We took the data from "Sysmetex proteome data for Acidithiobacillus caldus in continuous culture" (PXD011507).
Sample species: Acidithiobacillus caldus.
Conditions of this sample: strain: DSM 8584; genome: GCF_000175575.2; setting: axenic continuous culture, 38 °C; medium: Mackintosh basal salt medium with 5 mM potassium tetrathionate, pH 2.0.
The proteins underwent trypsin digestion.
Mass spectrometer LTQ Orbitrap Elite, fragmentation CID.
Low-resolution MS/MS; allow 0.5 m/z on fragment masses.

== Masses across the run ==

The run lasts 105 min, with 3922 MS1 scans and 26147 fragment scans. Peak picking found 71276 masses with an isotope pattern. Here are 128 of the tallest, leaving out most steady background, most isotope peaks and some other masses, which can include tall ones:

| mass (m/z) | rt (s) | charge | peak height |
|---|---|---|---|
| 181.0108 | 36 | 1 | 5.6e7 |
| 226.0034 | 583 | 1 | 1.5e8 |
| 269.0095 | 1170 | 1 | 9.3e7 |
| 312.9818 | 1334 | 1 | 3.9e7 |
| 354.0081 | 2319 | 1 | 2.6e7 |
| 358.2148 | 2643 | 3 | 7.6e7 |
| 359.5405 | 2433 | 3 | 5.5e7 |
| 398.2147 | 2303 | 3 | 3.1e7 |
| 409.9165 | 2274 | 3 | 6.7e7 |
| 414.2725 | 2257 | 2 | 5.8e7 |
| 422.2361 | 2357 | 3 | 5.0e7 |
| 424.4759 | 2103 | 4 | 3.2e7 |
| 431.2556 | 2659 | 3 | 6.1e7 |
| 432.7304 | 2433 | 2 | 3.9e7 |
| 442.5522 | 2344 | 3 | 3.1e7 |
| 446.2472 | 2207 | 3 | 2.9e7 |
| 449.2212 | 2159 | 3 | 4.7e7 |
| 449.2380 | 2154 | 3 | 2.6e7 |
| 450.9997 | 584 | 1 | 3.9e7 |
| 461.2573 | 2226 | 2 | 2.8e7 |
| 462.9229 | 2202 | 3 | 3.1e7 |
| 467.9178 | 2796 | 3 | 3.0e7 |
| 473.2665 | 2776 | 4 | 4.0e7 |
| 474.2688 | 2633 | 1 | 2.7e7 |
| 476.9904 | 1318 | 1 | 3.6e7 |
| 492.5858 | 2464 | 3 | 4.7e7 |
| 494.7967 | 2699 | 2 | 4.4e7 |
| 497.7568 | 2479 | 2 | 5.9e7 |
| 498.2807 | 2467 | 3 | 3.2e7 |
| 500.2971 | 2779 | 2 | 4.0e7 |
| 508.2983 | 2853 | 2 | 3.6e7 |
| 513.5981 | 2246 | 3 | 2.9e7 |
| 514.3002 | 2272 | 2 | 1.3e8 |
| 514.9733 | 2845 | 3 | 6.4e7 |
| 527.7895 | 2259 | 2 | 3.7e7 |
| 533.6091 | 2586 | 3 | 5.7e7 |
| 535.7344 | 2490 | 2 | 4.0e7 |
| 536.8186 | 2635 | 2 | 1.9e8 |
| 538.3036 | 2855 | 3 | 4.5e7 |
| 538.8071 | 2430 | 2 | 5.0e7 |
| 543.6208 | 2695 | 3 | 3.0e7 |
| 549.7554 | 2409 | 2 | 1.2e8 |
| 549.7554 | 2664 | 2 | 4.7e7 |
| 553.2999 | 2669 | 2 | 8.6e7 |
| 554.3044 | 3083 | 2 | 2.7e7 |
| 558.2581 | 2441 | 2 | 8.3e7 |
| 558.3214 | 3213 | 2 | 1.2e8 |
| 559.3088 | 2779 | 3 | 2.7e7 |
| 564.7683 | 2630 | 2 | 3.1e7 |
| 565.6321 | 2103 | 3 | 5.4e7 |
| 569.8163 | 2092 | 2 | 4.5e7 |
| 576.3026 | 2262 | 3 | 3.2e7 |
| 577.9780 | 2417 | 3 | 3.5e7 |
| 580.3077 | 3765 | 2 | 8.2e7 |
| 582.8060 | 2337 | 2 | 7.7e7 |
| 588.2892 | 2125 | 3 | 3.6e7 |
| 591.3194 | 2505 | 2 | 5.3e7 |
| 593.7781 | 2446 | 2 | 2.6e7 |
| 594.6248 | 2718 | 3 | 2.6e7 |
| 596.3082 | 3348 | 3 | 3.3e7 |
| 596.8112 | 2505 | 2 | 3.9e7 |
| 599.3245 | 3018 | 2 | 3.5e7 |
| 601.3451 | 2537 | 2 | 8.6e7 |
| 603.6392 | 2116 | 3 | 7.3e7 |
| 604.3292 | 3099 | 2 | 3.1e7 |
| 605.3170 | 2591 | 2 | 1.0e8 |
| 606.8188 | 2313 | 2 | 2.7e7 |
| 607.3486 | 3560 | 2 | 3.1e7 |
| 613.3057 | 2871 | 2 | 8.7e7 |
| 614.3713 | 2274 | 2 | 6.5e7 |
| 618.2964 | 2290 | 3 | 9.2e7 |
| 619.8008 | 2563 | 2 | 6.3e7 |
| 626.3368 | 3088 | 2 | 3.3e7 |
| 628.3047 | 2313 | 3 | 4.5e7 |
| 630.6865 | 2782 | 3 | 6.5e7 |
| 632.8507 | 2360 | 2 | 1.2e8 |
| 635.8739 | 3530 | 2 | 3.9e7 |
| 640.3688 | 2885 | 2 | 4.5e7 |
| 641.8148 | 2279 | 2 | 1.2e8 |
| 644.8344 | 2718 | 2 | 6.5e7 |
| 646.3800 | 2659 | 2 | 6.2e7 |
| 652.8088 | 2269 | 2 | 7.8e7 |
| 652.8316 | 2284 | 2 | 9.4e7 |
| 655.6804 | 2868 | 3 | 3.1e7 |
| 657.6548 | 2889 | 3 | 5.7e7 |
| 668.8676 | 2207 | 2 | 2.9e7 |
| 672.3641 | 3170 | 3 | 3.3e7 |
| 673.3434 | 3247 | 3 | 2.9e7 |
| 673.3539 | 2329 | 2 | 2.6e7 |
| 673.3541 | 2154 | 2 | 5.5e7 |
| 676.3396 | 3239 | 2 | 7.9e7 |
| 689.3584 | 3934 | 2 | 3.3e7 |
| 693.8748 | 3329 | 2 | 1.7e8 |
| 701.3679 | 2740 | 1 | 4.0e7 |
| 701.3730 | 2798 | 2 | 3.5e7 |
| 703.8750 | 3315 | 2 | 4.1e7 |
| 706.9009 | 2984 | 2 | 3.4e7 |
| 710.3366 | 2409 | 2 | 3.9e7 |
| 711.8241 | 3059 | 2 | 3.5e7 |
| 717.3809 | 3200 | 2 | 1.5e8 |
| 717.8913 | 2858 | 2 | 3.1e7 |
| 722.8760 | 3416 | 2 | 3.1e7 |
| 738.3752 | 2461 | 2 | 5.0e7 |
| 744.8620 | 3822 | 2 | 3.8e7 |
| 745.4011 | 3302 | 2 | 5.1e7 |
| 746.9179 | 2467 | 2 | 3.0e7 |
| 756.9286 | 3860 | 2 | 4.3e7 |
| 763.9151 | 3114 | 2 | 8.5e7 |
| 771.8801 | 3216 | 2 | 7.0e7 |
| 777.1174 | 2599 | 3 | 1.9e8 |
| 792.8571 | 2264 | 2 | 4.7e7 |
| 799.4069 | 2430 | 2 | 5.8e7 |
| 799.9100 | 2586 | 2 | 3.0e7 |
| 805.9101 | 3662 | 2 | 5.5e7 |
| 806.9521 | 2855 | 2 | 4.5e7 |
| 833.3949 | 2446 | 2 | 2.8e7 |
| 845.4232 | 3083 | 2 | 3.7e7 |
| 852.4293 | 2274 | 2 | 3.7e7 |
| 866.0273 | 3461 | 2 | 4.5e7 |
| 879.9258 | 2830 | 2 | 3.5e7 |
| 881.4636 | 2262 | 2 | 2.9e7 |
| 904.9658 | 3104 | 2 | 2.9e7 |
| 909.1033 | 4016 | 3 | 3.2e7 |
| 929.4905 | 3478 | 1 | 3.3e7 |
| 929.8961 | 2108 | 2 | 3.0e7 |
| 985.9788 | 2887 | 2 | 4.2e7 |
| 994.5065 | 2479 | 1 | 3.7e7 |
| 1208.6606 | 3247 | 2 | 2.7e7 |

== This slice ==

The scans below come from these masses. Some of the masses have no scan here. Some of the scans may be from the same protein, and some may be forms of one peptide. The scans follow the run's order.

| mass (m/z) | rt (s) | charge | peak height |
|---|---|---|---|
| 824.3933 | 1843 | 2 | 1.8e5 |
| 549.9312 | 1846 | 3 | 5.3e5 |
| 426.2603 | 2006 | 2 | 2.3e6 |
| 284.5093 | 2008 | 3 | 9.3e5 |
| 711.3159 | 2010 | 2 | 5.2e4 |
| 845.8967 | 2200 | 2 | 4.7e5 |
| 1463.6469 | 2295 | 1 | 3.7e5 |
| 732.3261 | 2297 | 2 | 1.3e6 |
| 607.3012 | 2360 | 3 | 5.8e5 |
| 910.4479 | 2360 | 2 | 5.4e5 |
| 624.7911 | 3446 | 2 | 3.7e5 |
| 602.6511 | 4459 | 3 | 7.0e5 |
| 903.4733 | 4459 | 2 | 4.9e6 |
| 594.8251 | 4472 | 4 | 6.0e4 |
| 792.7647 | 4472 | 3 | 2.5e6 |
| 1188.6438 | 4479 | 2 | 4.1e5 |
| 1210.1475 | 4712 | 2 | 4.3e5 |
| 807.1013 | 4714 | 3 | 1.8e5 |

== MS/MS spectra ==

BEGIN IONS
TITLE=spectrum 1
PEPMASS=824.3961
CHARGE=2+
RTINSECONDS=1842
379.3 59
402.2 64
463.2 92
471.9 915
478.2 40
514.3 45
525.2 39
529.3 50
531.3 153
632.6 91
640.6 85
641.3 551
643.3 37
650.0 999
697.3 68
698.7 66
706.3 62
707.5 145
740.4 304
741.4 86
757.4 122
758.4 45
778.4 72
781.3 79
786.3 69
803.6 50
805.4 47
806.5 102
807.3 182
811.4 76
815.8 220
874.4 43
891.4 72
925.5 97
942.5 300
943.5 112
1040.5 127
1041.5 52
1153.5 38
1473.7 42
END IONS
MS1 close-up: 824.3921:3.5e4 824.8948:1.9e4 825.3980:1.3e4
Peak annotations:
m/z 402.2: y3
m/z 531.3: y4
m/z 757.4: y6
m/z 942.5: y8
m/z 471.9: y8^2
m/z 529.3: y9^2
m/z 650.0: y11^2
m/z 707.5: y12^2
m/z 478.2: b4
m/z 706.3: b6
m/z 891.4: b8
m/z 1473.7: b13
m/z 514.3: y4-NH3
m/z 643.3: y5-NH3
m/z 740.4: y6-NH3
m/z 811.4: y7-NH3
m/z 925.5: y8-NH3
m/z 1040.5: y9-NH3
m/z 1153.5: y10-NH3
m/z 874.4: b8-NH3
m/z 463.2: y8-H2O^2 or y8-NH3^2
m/z 741.4: y6-NH3 iso1
m/z 758.4: y6 iso1
m/z 943.5: y8 iso1
m/z 1041.5: y9-NH3 iso1
Candidate: AYDQIDNAPEERAR (confidence 99%)

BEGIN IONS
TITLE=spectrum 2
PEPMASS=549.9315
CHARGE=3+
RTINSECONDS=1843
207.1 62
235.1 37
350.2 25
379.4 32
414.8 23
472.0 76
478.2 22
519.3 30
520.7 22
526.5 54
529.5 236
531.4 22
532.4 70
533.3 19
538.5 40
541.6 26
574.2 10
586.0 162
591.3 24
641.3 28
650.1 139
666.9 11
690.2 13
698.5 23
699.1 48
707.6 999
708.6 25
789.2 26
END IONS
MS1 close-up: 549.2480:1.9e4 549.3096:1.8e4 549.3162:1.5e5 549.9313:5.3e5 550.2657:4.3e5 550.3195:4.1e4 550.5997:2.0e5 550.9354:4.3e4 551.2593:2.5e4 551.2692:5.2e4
The same neutral mass as scan 1, at another charge and at about the same time. The peaks in common include that scan's b4, y4, y9^2, y11^2 and y12^2.
Peak annotations:
m/z 531.4: y4
m/z 379.4: y6^2
m/z 414.8: y7^2
m/z 529.5: y9^2
m/z 586.0: y10^2
m/z 650.1: y11^2
m/z 707.6: y12^2
m/z 235.1: b2
m/z 350.2: b3
m/z 478.2: b4
m/z 591.3: b5
m/z 698.5: y12-H2O^2
m/z 207.1: a2
Candidate: AYDQIDNAPEERAR (confidence 99%)

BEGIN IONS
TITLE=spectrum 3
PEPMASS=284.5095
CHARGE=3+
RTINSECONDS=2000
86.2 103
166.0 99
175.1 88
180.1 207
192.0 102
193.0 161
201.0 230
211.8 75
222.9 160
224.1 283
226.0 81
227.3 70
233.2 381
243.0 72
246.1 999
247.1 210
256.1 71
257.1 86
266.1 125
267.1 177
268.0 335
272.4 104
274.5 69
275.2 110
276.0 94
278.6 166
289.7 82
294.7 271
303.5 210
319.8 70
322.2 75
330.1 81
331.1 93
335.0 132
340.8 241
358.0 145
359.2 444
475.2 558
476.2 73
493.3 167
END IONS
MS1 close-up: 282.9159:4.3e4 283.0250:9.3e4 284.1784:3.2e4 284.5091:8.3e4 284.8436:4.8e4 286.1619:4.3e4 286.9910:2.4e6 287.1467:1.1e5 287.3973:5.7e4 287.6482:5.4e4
Peak annotations:
m/z 175.1: y1
m/z 246.1: y2
m/z 359.2: y3
m/z 267.1: b2
m/z 493.3: b4
m/z 278.6: p-H2O^3
m/z 86.2: imm L/I
Candidate: EHILLAR (confidence 98%)

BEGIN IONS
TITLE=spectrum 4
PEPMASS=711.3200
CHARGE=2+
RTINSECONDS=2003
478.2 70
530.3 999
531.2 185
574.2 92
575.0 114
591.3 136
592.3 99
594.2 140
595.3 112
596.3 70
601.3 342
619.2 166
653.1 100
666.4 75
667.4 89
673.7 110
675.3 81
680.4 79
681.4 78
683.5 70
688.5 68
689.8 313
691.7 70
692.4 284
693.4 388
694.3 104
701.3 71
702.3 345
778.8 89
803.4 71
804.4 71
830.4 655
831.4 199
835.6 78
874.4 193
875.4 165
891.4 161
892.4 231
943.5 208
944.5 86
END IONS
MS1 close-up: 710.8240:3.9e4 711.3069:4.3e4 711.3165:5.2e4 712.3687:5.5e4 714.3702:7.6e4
Peak annotations:
m/z 530.3: y4
m/z 601.3: y5
m/z 830.4: y7
m/z 943.5: y8
m/z 675.3: y11^2
m/z 478.2: b4
m/z 591.3: b5
m/z 891.4: b8
m/z 666.4: y11-H2O^2
m/z 574.2: b5-NH3
m/z 803.4: b7-NH3
m/z 874.4: b8-NH3
m/z 702.3: p-H2O^2
m/z 531.2: y4 iso1
m/z 831.4: y7 iso1
m/z 944.5: y8 iso1
Candidate: AYDQIDNAPEER with an M+1 precursor (confidence 45%) / AYDQIDN[Deamidated]APEER (confidence 25%) / AYDQ[Deamidated]IDNAPEER (confidence 10%)

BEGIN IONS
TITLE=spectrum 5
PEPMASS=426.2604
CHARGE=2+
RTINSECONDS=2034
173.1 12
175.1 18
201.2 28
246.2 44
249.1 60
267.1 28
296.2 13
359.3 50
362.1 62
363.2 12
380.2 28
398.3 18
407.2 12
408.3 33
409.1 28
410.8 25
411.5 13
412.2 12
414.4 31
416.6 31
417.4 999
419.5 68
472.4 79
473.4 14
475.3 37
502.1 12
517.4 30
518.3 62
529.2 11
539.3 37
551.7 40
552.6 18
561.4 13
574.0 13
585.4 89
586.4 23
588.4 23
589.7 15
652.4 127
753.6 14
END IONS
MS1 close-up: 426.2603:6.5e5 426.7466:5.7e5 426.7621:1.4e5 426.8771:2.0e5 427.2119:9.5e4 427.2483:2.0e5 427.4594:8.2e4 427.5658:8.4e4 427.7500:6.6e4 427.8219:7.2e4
The same neutral mass as scan 3, at another charge. The peaks in common include that scan's b2, y2 and y3.
Peak annotations:
m/z 246.2: y2
m/z 359.3: y3
m/z 472.4: y4
m/z 585.4: y5
m/z 267.1: b2
m/z 380.2: b3
m/z 249.1: b2-H2O
m/z 362.1: b3-H2O
m/z 475.3: b4-H2O
m/z 588.4: b5-H2O
m/z 417.4: p-H2O^2
m/z 363.2: b3-H2O iso1
m/z 473.4: y4 iso1
m/z 586.4: y5 iso1
Candidate: EHILLAR (confidence 99%)

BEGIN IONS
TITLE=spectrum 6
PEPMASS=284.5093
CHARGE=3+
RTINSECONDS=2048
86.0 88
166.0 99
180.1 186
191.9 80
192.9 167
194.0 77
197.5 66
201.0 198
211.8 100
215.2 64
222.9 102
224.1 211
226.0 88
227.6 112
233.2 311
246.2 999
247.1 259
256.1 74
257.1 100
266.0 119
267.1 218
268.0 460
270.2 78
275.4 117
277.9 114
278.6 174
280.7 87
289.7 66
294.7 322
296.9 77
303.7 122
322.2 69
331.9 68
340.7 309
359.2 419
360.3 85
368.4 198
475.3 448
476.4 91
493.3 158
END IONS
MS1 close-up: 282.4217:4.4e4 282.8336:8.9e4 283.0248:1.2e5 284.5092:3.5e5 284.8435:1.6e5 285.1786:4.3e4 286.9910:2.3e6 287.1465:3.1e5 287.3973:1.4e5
Same neutral mass as scan 5, in a different charge state and at about the same time. Recurring here: scan 5's b2, y2 and y3.
Peak annotations:
m/z 246.2: y2
m/z 359.2: y3
m/z 180.1: y3^2
m/z 267.1: b2
m/z 493.3: b4
m/z 303.7: b5^2
m/z 294.7: b5-H2O^2
m/z 278.6: p-H2O^3
m/z 86.0: imm L/I
m/z 360.3: y3 iso1
Candidate: EHILLAR (confidence 90%)

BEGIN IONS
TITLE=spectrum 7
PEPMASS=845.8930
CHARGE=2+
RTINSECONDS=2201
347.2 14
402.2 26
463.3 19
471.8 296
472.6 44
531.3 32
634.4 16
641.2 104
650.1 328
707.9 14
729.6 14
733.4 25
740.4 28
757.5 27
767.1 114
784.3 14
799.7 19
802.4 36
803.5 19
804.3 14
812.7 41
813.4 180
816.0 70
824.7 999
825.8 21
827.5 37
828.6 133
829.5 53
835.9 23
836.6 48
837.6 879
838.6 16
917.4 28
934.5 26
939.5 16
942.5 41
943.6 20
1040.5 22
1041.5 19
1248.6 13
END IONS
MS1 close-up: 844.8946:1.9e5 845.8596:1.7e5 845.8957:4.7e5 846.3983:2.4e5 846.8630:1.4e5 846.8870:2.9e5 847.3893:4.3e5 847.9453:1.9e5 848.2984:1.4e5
Compared with scan 1, the neutral mass is about 42.99 Da heavier. Shared peaks include that scan's y3, y4, y6, y8, y8^2 and y11^2. Moved by the same mass: that scan's b8 to 934.5.
Peak annotations:
m/z 402.2: y3
m/z 531.3: y4
m/z 757.5: y6
m/z 828.6: y7
m/z 942.5: y8
m/z 471.8: y8^2
m/z 650.1: y11^2
m/z 934.5: b8
m/z 740.4: y6-NH3
m/z 1040.5: y9-NH3
m/z 917.4: b8-NH3
m/z 641.2: y11-H2O^2 or y11-NH3^2
m/z 829.5: y7 iso1
m/z 943.6: y8 iso1
Candidate: [Carbamyl]-AYDQIDNAPEERAR (confidence 85%)

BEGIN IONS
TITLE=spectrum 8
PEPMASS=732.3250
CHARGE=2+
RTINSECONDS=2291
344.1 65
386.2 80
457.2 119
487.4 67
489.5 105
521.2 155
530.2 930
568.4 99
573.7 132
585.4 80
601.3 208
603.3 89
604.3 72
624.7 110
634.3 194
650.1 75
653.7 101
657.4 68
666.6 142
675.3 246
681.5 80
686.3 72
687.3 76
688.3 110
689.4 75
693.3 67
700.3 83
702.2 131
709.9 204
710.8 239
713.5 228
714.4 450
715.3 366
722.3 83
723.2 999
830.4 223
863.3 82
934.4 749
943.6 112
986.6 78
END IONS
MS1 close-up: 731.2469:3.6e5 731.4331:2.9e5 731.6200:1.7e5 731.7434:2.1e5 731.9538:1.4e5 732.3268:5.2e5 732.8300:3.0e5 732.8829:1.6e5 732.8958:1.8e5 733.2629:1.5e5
Compared with scan 7, the neutral mass is about 227.14 Da lighter. Recurring here: that scan's b8. Moved by the same mass: that scan's y6 to 530.2 (y4 here), y7 to 601.3 (y5 here), y8 to 715.3 (y6 here).
Peak annotations:
m/z 530.2: y4
m/z 601.3: y5
m/z 715.3: y6
m/z 830.4: y7
m/z 675.3: y11^2
m/z 521.2: b4
m/z 634.3: b5
m/z 863.3: b7
m/z 934.4: b8
m/z 723.2: p-H2O^2
Candidate: [Carbamyl]-AYDQIDNAPEER (confidence 90%)

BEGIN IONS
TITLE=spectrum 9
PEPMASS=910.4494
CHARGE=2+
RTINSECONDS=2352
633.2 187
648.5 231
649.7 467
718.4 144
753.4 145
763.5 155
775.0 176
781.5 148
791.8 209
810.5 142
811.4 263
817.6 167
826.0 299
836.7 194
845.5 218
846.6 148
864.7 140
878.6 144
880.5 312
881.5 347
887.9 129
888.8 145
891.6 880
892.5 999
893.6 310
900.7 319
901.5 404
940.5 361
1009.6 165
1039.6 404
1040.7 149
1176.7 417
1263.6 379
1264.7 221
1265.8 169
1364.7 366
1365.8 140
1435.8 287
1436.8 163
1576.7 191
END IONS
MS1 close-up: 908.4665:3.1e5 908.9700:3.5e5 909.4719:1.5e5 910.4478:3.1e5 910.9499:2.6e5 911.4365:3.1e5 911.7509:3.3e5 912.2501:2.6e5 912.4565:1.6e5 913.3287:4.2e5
Peak annotations:
m/z 648.5: y5
m/z 811.4: y6
m/z 940.5: y7
m/z 1039.6: y8
m/z 1176.7: y9
m/z 1263.6: y10
m/z 1364.7: y11
m/z 1435.8: y12
m/z 718.4: y12^2
m/z 775.0: y13^2
m/z 781.5: b8
m/z 880.5: b9
m/z 1009.6: b10
m/z 763.5: b8-H2O
m/z 901.5: p-H2O^2
m/z 1040.7: y8 iso1
m/z 1264.7: y10 iso1
m/z 1365.8: y11 iso1
m/z 1436.8: y12 iso1
Candidate: GITIATSHVEYETENR (confidence 99%)

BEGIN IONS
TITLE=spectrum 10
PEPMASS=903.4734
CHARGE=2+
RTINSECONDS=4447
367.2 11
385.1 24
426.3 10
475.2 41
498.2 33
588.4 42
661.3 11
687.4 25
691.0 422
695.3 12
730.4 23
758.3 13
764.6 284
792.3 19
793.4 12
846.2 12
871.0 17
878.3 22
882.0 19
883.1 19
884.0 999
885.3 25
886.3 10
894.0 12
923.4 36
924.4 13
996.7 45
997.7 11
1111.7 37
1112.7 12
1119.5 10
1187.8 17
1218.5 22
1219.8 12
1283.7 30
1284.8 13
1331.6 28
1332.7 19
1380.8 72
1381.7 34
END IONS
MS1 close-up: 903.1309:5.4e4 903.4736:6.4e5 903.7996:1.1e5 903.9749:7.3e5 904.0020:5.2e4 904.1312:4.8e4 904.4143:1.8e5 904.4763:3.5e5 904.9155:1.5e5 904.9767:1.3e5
Peak annotations:
m/z 475.2: y5
m/z 588.4: y6
m/z 687.4: y7
m/z 996.7: y10
m/z 1111.7: y11
m/z 1283.7: y13
m/z 1380.8: y14
m/z 691.0: y14^2
m/z 764.6: y15^2
m/z 695.3: b6
m/z 923.4: b8
m/z 1119.5: b10
m/z 1218.5: b11
m/z 1331.6: b12
m/z 924.4: b8 iso1
m/z 997.7: y10 iso1
m/z 1112.7: y11 iso1
m/z 1284.8: y13 iso1
m/z 1332.7: b12 iso1
m/z 1381.7: y14 iso1
Candidate: YDFPGDDIPVVIGSALK (confidence 99%)

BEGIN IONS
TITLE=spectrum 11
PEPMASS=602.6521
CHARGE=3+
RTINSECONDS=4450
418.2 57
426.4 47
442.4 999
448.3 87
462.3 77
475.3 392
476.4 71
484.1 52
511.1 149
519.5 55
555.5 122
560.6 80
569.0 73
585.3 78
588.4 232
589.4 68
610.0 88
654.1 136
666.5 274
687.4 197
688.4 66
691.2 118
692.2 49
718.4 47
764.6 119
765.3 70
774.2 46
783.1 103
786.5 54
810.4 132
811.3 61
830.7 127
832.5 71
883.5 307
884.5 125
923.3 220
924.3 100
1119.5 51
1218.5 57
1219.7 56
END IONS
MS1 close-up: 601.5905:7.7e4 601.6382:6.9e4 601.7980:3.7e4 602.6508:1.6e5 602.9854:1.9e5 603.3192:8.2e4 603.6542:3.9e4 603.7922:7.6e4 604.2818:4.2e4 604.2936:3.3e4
The same neutral mass as scan 10, in a different charge state and at about the same time. The peaks in common include that scan's b8, b10, b11, y5, y6, y7, y14^2 and y15^2.
Peak annotations:
m/z 418.2: y4
m/z 475.3: y5
m/z 588.4: y6
m/z 687.4: y7
m/z 786.5: y8
m/z 883.5: y9
m/z 442.4: y9^2
m/z 691.2: y14^2
m/z 764.6: y15^2
m/z 923.3: b8
m/z 462.3: b8^2
m/z 511.1: b9^2
m/z 1119.5: b10
m/z 560.6: b10^2
m/z 1218.5: b11
m/z 610.0: b11^2
m/z 666.5: b12^2
m/z 830.7: b16^2
m/z 476.4: y5 iso1
m/z 589.4: y6 iso1
m/z 688.4: y7 iso1
m/z 884.5: y9 iso1
m/z 924.3: b8 iso1
Candidate: YDFPGDDIPVVIGSALK (confidence 99%)

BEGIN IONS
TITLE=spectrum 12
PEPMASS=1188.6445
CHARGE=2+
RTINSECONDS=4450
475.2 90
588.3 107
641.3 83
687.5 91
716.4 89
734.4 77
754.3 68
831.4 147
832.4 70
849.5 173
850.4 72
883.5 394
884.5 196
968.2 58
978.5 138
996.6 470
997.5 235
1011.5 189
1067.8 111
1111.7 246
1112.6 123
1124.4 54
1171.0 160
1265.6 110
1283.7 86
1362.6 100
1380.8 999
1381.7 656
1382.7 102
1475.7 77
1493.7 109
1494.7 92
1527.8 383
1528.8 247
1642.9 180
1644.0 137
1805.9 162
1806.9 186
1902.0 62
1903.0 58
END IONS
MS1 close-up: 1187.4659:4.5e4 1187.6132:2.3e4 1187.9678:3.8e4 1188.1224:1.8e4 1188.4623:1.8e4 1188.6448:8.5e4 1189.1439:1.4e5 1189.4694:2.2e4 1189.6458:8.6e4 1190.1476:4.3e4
Relative to scan 11, this peptide measures about 570.34 Da heavier. Recurring here: scan 11's y5, y6, y7 and y9. Moved by the same mass: that scan's b8 to 1493.7 (b13 here).
Peak annotations:
m/z 475.2: y5
m/z 588.3: y6
m/z 687.5: y7
m/z 883.5: y9
m/z 1111.7: y11
m/z 1283.7: y13
m/z 1380.8: y14
m/z 1527.8: y15
m/z 1642.9: y16
m/z 1805.9: y17
m/z 1011.5: y19^2
m/z 1067.8: y20^2
m/z 1124.4: y21^2
m/z 734.4: b6
m/z 849.5: b7
m/z 1265.6: b11
m/z 1493.7: b13
m/z 1902.0: b17
m/z 716.4: b6-H2O
m/z 831.4: b7-H2O
m/z 978.5: b8-H2O
m/z 1362.6: b12-H2O
m/z 1475.7: b13-H2O
m/z 996.6: y10 or b8
m/z 850.4: b7 iso1
m/z 884.5: y9 iso1
m/z 1112.6: y11 iso1
m/z 1381.7: y14 iso1
m/z 1494.7: b13 iso1
m/z 1528.8: y15 iso1
m/z 1644.0: y16 iso1
m/z 1806.9: y17 iso1
m/z 1903.0: b17 iso1
Candidate: ELLSKYDFPGDDIPVVIGSALK (confidence 99%)

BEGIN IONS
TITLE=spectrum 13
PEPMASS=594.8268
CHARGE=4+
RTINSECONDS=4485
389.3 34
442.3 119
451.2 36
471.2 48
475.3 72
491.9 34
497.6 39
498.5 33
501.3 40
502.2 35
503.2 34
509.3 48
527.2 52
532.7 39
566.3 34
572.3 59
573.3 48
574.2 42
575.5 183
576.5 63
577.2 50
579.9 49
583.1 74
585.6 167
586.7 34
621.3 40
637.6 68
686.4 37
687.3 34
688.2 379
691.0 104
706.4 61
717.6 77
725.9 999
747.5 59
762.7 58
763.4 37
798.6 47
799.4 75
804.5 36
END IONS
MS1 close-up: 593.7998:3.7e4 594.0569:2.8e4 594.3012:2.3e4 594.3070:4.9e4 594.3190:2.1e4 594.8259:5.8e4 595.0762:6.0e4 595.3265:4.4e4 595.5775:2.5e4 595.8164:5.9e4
Peak annotations:
m/z 475.3: y5
m/z 442.3: y9^2
m/z 691.0: y14^2 or b12^2
Candidate: ELLSKYDFPGDDIPVVIGSALK (confidence 90%)

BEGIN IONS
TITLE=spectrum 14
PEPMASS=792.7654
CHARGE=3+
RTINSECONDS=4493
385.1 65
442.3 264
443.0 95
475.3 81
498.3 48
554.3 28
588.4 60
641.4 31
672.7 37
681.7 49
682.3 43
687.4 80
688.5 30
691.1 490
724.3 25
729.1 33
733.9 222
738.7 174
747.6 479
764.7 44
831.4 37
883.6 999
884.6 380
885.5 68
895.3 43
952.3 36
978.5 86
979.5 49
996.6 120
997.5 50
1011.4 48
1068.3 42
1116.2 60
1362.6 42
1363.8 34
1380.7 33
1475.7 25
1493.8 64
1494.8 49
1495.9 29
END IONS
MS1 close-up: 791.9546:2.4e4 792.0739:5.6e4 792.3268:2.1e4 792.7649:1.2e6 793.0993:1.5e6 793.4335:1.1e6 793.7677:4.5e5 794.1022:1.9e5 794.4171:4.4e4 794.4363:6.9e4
Same neutral mass as scan 12, at another charge. Shared peaks include that scan's b13, y5, y6, y7 and y9.
Peak annotations:
m/z 475.3: y5
m/z 588.4: y6
m/z 687.4: y7
m/z 883.6: y9
m/z 442.3: y9^2
m/z 996.6: y10
m/z 1493.8: b13
m/z 747.6: b13^2
m/z 554.3: b5-NH3
m/z 831.4: b7-H2O
m/z 978.5: b8-H2O
m/z 1362.6: b12-H2O
m/z 1475.7: b13-H2O
m/z 691.1: y14^2 or b12^2
m/z 738.7: b13-H2O^2 or b13-NH3^2
m/z 688.5: y7 iso1
m/z 884.6: y9 iso1
m/z 979.5: b8-H2O iso1
m/z 997.5: y10 iso1
m/z 1363.8: b12-H2O iso1
m/z 1494.8: b13 iso1
Candidate: ELLSKYDFPGDDIPVVIGSALK (confidence 99%)

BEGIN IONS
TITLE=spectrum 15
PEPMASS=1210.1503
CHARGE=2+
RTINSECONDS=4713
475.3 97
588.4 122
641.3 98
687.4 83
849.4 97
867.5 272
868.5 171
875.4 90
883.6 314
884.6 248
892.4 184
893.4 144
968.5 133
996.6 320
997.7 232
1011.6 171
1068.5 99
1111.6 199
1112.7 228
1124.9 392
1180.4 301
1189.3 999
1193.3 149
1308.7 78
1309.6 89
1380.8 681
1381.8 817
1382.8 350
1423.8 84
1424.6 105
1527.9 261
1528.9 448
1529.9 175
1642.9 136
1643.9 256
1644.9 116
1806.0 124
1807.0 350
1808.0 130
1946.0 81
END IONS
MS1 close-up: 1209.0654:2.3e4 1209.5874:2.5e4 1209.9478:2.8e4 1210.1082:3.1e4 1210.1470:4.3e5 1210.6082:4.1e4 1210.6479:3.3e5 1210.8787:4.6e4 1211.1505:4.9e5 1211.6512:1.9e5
Against scan 12, the neutral mass is about 43.01 Da heavier. Recurring here: that scan's y6, y7, y9, y11, y14, y15, y16 and y17. Moved by the same mass: scan 12's b7 to 892.4, b11 to 1308.7.
Peak annotations:
m/z 475.3: y5
m/z 588.4: y6
m/z 687.4: y7
m/z 883.6: y9
m/z 996.6: y10
m/z 1111.6: y11
m/z 1380.8: y14
m/z 1527.9: y15
m/z 1642.9: y16
m/z 1806.0: y17
m/z 892.4: b7
m/z 1308.7: b11
m/z 875.4: b7-NH3
m/z 997.7: y10 iso1
Candidate: [Carbamyl]-ELLSKYDFPGDDIPVVIGSALK (confidence 80%)

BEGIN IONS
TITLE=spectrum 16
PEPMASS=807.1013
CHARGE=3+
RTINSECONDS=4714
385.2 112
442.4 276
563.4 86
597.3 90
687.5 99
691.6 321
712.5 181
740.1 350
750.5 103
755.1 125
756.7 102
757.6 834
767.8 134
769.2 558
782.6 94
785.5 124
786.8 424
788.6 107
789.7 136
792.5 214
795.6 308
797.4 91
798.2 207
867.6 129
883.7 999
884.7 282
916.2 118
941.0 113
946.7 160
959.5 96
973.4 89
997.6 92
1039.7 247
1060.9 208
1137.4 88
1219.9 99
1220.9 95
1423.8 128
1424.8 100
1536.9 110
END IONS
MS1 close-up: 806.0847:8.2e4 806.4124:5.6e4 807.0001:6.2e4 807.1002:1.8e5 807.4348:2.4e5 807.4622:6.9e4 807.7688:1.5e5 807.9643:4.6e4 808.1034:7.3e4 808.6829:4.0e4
Peak annotations:
m/z 687.5: y7
m/z 786.8: y8
m/z 883.7: y9
m/z 442.4: y9^2
m/z 1039.7: b8
m/z 1423.8: b12
m/z 1536.9: b13
m/z 769.2: b13^2
m/z 973.4: b17^2
m/z 1137.4: b21^2
m/z 712.5: b12^2 or y20^3
m/z 884.7: y9 iso1
m/z 1424.8: b12 iso1
Candidate: [Carbamyl]-ELLSKYDFPGDDIPVVIGSALK (confidence 30%)

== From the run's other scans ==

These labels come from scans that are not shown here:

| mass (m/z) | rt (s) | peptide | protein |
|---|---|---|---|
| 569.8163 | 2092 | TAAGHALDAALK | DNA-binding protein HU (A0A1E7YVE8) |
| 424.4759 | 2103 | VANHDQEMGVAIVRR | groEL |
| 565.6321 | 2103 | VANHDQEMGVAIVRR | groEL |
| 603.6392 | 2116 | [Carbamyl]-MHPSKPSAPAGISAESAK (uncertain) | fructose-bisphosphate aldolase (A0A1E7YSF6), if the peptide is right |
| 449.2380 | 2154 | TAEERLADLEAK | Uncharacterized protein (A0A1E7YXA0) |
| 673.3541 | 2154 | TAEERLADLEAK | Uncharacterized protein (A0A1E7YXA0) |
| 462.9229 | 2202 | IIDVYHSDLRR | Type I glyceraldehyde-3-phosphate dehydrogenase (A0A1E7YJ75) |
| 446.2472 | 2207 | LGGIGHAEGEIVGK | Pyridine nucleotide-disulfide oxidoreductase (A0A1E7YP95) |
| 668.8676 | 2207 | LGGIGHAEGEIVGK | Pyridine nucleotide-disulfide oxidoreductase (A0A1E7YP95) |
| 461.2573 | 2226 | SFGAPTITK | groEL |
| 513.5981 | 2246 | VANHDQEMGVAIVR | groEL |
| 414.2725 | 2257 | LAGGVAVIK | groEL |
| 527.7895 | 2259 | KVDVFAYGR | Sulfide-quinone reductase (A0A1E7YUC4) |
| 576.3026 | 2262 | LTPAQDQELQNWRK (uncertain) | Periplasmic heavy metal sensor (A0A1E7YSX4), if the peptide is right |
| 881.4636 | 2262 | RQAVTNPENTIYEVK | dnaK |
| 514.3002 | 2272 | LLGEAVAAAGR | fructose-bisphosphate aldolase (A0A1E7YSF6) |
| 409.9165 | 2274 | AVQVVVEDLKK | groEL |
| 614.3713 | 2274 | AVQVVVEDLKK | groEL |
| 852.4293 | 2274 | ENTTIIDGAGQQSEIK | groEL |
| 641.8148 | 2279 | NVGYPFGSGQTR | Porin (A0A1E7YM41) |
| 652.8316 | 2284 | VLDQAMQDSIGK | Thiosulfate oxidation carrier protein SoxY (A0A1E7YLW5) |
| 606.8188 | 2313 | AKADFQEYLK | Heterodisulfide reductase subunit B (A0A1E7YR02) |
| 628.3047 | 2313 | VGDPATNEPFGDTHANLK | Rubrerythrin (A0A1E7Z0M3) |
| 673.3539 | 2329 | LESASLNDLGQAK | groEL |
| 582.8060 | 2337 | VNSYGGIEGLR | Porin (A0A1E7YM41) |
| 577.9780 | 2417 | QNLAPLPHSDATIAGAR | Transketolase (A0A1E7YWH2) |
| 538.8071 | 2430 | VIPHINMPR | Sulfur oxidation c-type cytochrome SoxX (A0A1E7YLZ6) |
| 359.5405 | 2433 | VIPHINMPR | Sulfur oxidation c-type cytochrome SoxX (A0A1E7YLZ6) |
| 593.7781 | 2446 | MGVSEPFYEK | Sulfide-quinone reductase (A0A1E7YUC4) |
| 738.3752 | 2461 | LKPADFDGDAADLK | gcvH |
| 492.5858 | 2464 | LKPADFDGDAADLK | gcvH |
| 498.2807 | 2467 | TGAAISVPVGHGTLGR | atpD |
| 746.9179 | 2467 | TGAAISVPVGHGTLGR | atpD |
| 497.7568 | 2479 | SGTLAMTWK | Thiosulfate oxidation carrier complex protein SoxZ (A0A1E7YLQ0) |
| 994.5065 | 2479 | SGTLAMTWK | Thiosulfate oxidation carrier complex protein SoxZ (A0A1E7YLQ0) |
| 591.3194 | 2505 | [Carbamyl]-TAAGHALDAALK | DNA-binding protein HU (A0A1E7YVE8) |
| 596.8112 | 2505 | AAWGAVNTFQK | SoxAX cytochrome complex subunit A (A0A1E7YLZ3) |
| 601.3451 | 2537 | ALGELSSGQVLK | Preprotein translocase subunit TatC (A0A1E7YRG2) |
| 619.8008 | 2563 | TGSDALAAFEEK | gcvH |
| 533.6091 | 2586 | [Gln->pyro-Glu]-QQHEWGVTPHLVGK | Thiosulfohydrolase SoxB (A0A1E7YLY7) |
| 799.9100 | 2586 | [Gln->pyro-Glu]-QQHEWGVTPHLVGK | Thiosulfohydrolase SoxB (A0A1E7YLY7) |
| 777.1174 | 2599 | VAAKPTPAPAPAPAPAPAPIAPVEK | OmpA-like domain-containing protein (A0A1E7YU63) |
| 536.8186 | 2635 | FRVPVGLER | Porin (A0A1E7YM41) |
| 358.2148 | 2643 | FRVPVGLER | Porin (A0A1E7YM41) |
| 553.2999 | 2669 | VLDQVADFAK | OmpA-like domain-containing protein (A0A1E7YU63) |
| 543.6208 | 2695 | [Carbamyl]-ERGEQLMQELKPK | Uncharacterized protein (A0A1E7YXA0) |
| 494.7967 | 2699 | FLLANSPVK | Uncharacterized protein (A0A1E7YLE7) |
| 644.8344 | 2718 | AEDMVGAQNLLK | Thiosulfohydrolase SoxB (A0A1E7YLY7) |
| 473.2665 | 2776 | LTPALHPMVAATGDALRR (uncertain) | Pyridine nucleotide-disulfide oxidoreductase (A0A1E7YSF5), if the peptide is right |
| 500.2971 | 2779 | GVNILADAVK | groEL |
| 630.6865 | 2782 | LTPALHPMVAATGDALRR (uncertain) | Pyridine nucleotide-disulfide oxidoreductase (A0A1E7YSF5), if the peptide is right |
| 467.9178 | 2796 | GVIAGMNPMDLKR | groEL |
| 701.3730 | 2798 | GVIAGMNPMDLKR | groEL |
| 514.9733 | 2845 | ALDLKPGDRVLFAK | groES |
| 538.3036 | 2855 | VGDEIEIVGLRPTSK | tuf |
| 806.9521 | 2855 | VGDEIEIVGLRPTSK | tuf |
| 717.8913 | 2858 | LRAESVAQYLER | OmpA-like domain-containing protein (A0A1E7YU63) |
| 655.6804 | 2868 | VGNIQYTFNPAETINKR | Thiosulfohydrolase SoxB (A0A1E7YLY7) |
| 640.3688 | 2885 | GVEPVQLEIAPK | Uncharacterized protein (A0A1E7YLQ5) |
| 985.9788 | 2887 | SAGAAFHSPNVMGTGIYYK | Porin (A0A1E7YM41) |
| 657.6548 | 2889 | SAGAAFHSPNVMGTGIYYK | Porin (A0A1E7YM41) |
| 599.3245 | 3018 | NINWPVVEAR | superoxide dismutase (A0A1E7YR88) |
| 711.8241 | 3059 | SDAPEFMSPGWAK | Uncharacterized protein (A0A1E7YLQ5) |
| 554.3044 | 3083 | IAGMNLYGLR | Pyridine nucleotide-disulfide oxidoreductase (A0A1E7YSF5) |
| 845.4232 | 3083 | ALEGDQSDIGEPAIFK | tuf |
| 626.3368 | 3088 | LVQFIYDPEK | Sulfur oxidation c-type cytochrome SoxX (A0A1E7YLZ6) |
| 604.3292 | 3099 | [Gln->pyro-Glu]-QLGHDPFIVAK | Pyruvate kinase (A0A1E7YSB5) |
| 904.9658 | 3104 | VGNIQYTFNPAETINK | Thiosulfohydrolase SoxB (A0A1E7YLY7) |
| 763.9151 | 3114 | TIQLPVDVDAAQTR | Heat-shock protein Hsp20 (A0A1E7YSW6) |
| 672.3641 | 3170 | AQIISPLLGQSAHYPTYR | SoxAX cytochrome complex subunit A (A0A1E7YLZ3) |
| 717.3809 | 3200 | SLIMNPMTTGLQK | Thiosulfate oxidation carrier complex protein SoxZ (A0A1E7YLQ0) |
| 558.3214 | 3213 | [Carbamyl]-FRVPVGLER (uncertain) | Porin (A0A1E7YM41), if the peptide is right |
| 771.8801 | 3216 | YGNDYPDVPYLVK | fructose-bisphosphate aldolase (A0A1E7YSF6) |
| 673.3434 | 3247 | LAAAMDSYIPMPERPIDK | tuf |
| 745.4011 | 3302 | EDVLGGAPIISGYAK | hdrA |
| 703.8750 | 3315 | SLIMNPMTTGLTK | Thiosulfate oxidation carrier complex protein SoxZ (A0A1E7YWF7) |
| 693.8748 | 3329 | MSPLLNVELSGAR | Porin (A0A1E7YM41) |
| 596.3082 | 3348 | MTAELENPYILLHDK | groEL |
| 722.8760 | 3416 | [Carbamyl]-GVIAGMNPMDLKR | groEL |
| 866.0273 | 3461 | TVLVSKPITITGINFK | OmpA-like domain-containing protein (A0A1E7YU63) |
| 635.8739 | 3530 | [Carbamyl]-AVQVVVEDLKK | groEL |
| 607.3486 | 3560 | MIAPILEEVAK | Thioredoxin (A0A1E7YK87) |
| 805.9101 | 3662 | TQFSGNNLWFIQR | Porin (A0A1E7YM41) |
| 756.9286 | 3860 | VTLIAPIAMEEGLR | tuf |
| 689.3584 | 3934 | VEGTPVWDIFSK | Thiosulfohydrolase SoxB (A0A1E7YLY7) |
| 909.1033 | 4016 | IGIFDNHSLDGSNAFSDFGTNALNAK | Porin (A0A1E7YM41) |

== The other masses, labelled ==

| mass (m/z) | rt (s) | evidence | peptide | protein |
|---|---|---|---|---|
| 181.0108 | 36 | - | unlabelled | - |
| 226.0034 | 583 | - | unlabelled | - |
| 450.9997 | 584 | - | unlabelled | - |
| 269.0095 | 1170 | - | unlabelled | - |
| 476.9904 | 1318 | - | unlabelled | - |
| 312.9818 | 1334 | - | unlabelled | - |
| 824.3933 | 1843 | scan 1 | AYDQIDNAPEERAR | tuf |
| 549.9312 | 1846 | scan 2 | AYDQIDNAPEERAR | tuf |
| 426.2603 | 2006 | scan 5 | EHILLAR | tuf |
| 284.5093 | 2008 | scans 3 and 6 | EHILLAR | tuf |
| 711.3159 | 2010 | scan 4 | AYDQIDNAPEER with an M+1 precursor (modification uncertain) | tuf |
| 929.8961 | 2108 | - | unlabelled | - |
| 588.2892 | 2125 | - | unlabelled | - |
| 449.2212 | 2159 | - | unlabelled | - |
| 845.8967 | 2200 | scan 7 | [Carbamyl]-AYDQIDNAPEERAR | tuf |
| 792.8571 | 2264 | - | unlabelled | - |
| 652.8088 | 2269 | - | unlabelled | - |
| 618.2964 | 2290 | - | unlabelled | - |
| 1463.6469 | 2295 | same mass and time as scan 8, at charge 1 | [Carbamyl]-AYDQIDNAPEER | tuf |
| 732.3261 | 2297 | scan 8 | [Carbamyl]-AYDQIDNAPEER | tuf |
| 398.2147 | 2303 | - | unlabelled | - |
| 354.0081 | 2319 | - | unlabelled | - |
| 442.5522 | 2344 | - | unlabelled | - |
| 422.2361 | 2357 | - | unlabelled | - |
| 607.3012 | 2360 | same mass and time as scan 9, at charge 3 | GITIATSHVEYETENR | tuf |
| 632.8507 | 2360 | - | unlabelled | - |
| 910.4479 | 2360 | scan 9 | GITIATSHVEYETENR | tuf |
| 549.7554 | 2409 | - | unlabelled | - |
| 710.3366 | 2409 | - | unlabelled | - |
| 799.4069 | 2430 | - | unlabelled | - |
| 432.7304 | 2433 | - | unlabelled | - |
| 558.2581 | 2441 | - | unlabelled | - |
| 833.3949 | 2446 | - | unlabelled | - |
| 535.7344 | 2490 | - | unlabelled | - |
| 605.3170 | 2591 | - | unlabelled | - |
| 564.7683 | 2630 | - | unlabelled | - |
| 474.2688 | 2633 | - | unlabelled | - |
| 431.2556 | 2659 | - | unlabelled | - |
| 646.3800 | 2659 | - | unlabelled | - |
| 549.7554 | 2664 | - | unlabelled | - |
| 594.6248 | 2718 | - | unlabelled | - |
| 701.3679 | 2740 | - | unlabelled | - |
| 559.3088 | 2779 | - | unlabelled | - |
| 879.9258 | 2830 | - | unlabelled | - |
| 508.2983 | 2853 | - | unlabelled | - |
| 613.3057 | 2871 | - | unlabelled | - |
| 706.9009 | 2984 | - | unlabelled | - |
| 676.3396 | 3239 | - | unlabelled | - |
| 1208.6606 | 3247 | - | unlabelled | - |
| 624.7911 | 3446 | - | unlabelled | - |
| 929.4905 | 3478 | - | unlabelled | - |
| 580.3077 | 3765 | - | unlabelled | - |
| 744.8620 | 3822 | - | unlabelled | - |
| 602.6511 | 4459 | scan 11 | YDFPGDDIPVVIGSALK | tuf |
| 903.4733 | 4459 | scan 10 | YDFPGDDIPVVIGSALK | tuf |
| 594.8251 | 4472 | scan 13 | ELLSKYDFPGDDIPVVIGSALK | tuf |
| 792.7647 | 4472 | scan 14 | ELLSKYDFPGDDIPVVIGSALK | tuf |
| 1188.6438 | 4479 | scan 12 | ELLSKYDFPGDDIPVVIGSALK | tuf |
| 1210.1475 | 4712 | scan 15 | [Carbamyl]-ELLSKYDFPGDDIPVVIGSALK (uncertain) | tuf, if the peptide is right |
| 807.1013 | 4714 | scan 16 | [Carbamyl]-ELLSKYDFPGDDIPVVIGSALK (only a guess) | tuf, if the peptide is right |

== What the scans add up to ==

- Scans 1, 2, 3, 4, 5, 6, 7, 8, 9, 10, 11, 12, 13 and 14: 6 peptides of Elongation factor Tu (tuf, A0A1E7YQP0). These scans cover residues 46-75, 118-124 and 156-177 of its 396 residues. Scans 15 and 16 may belong here too.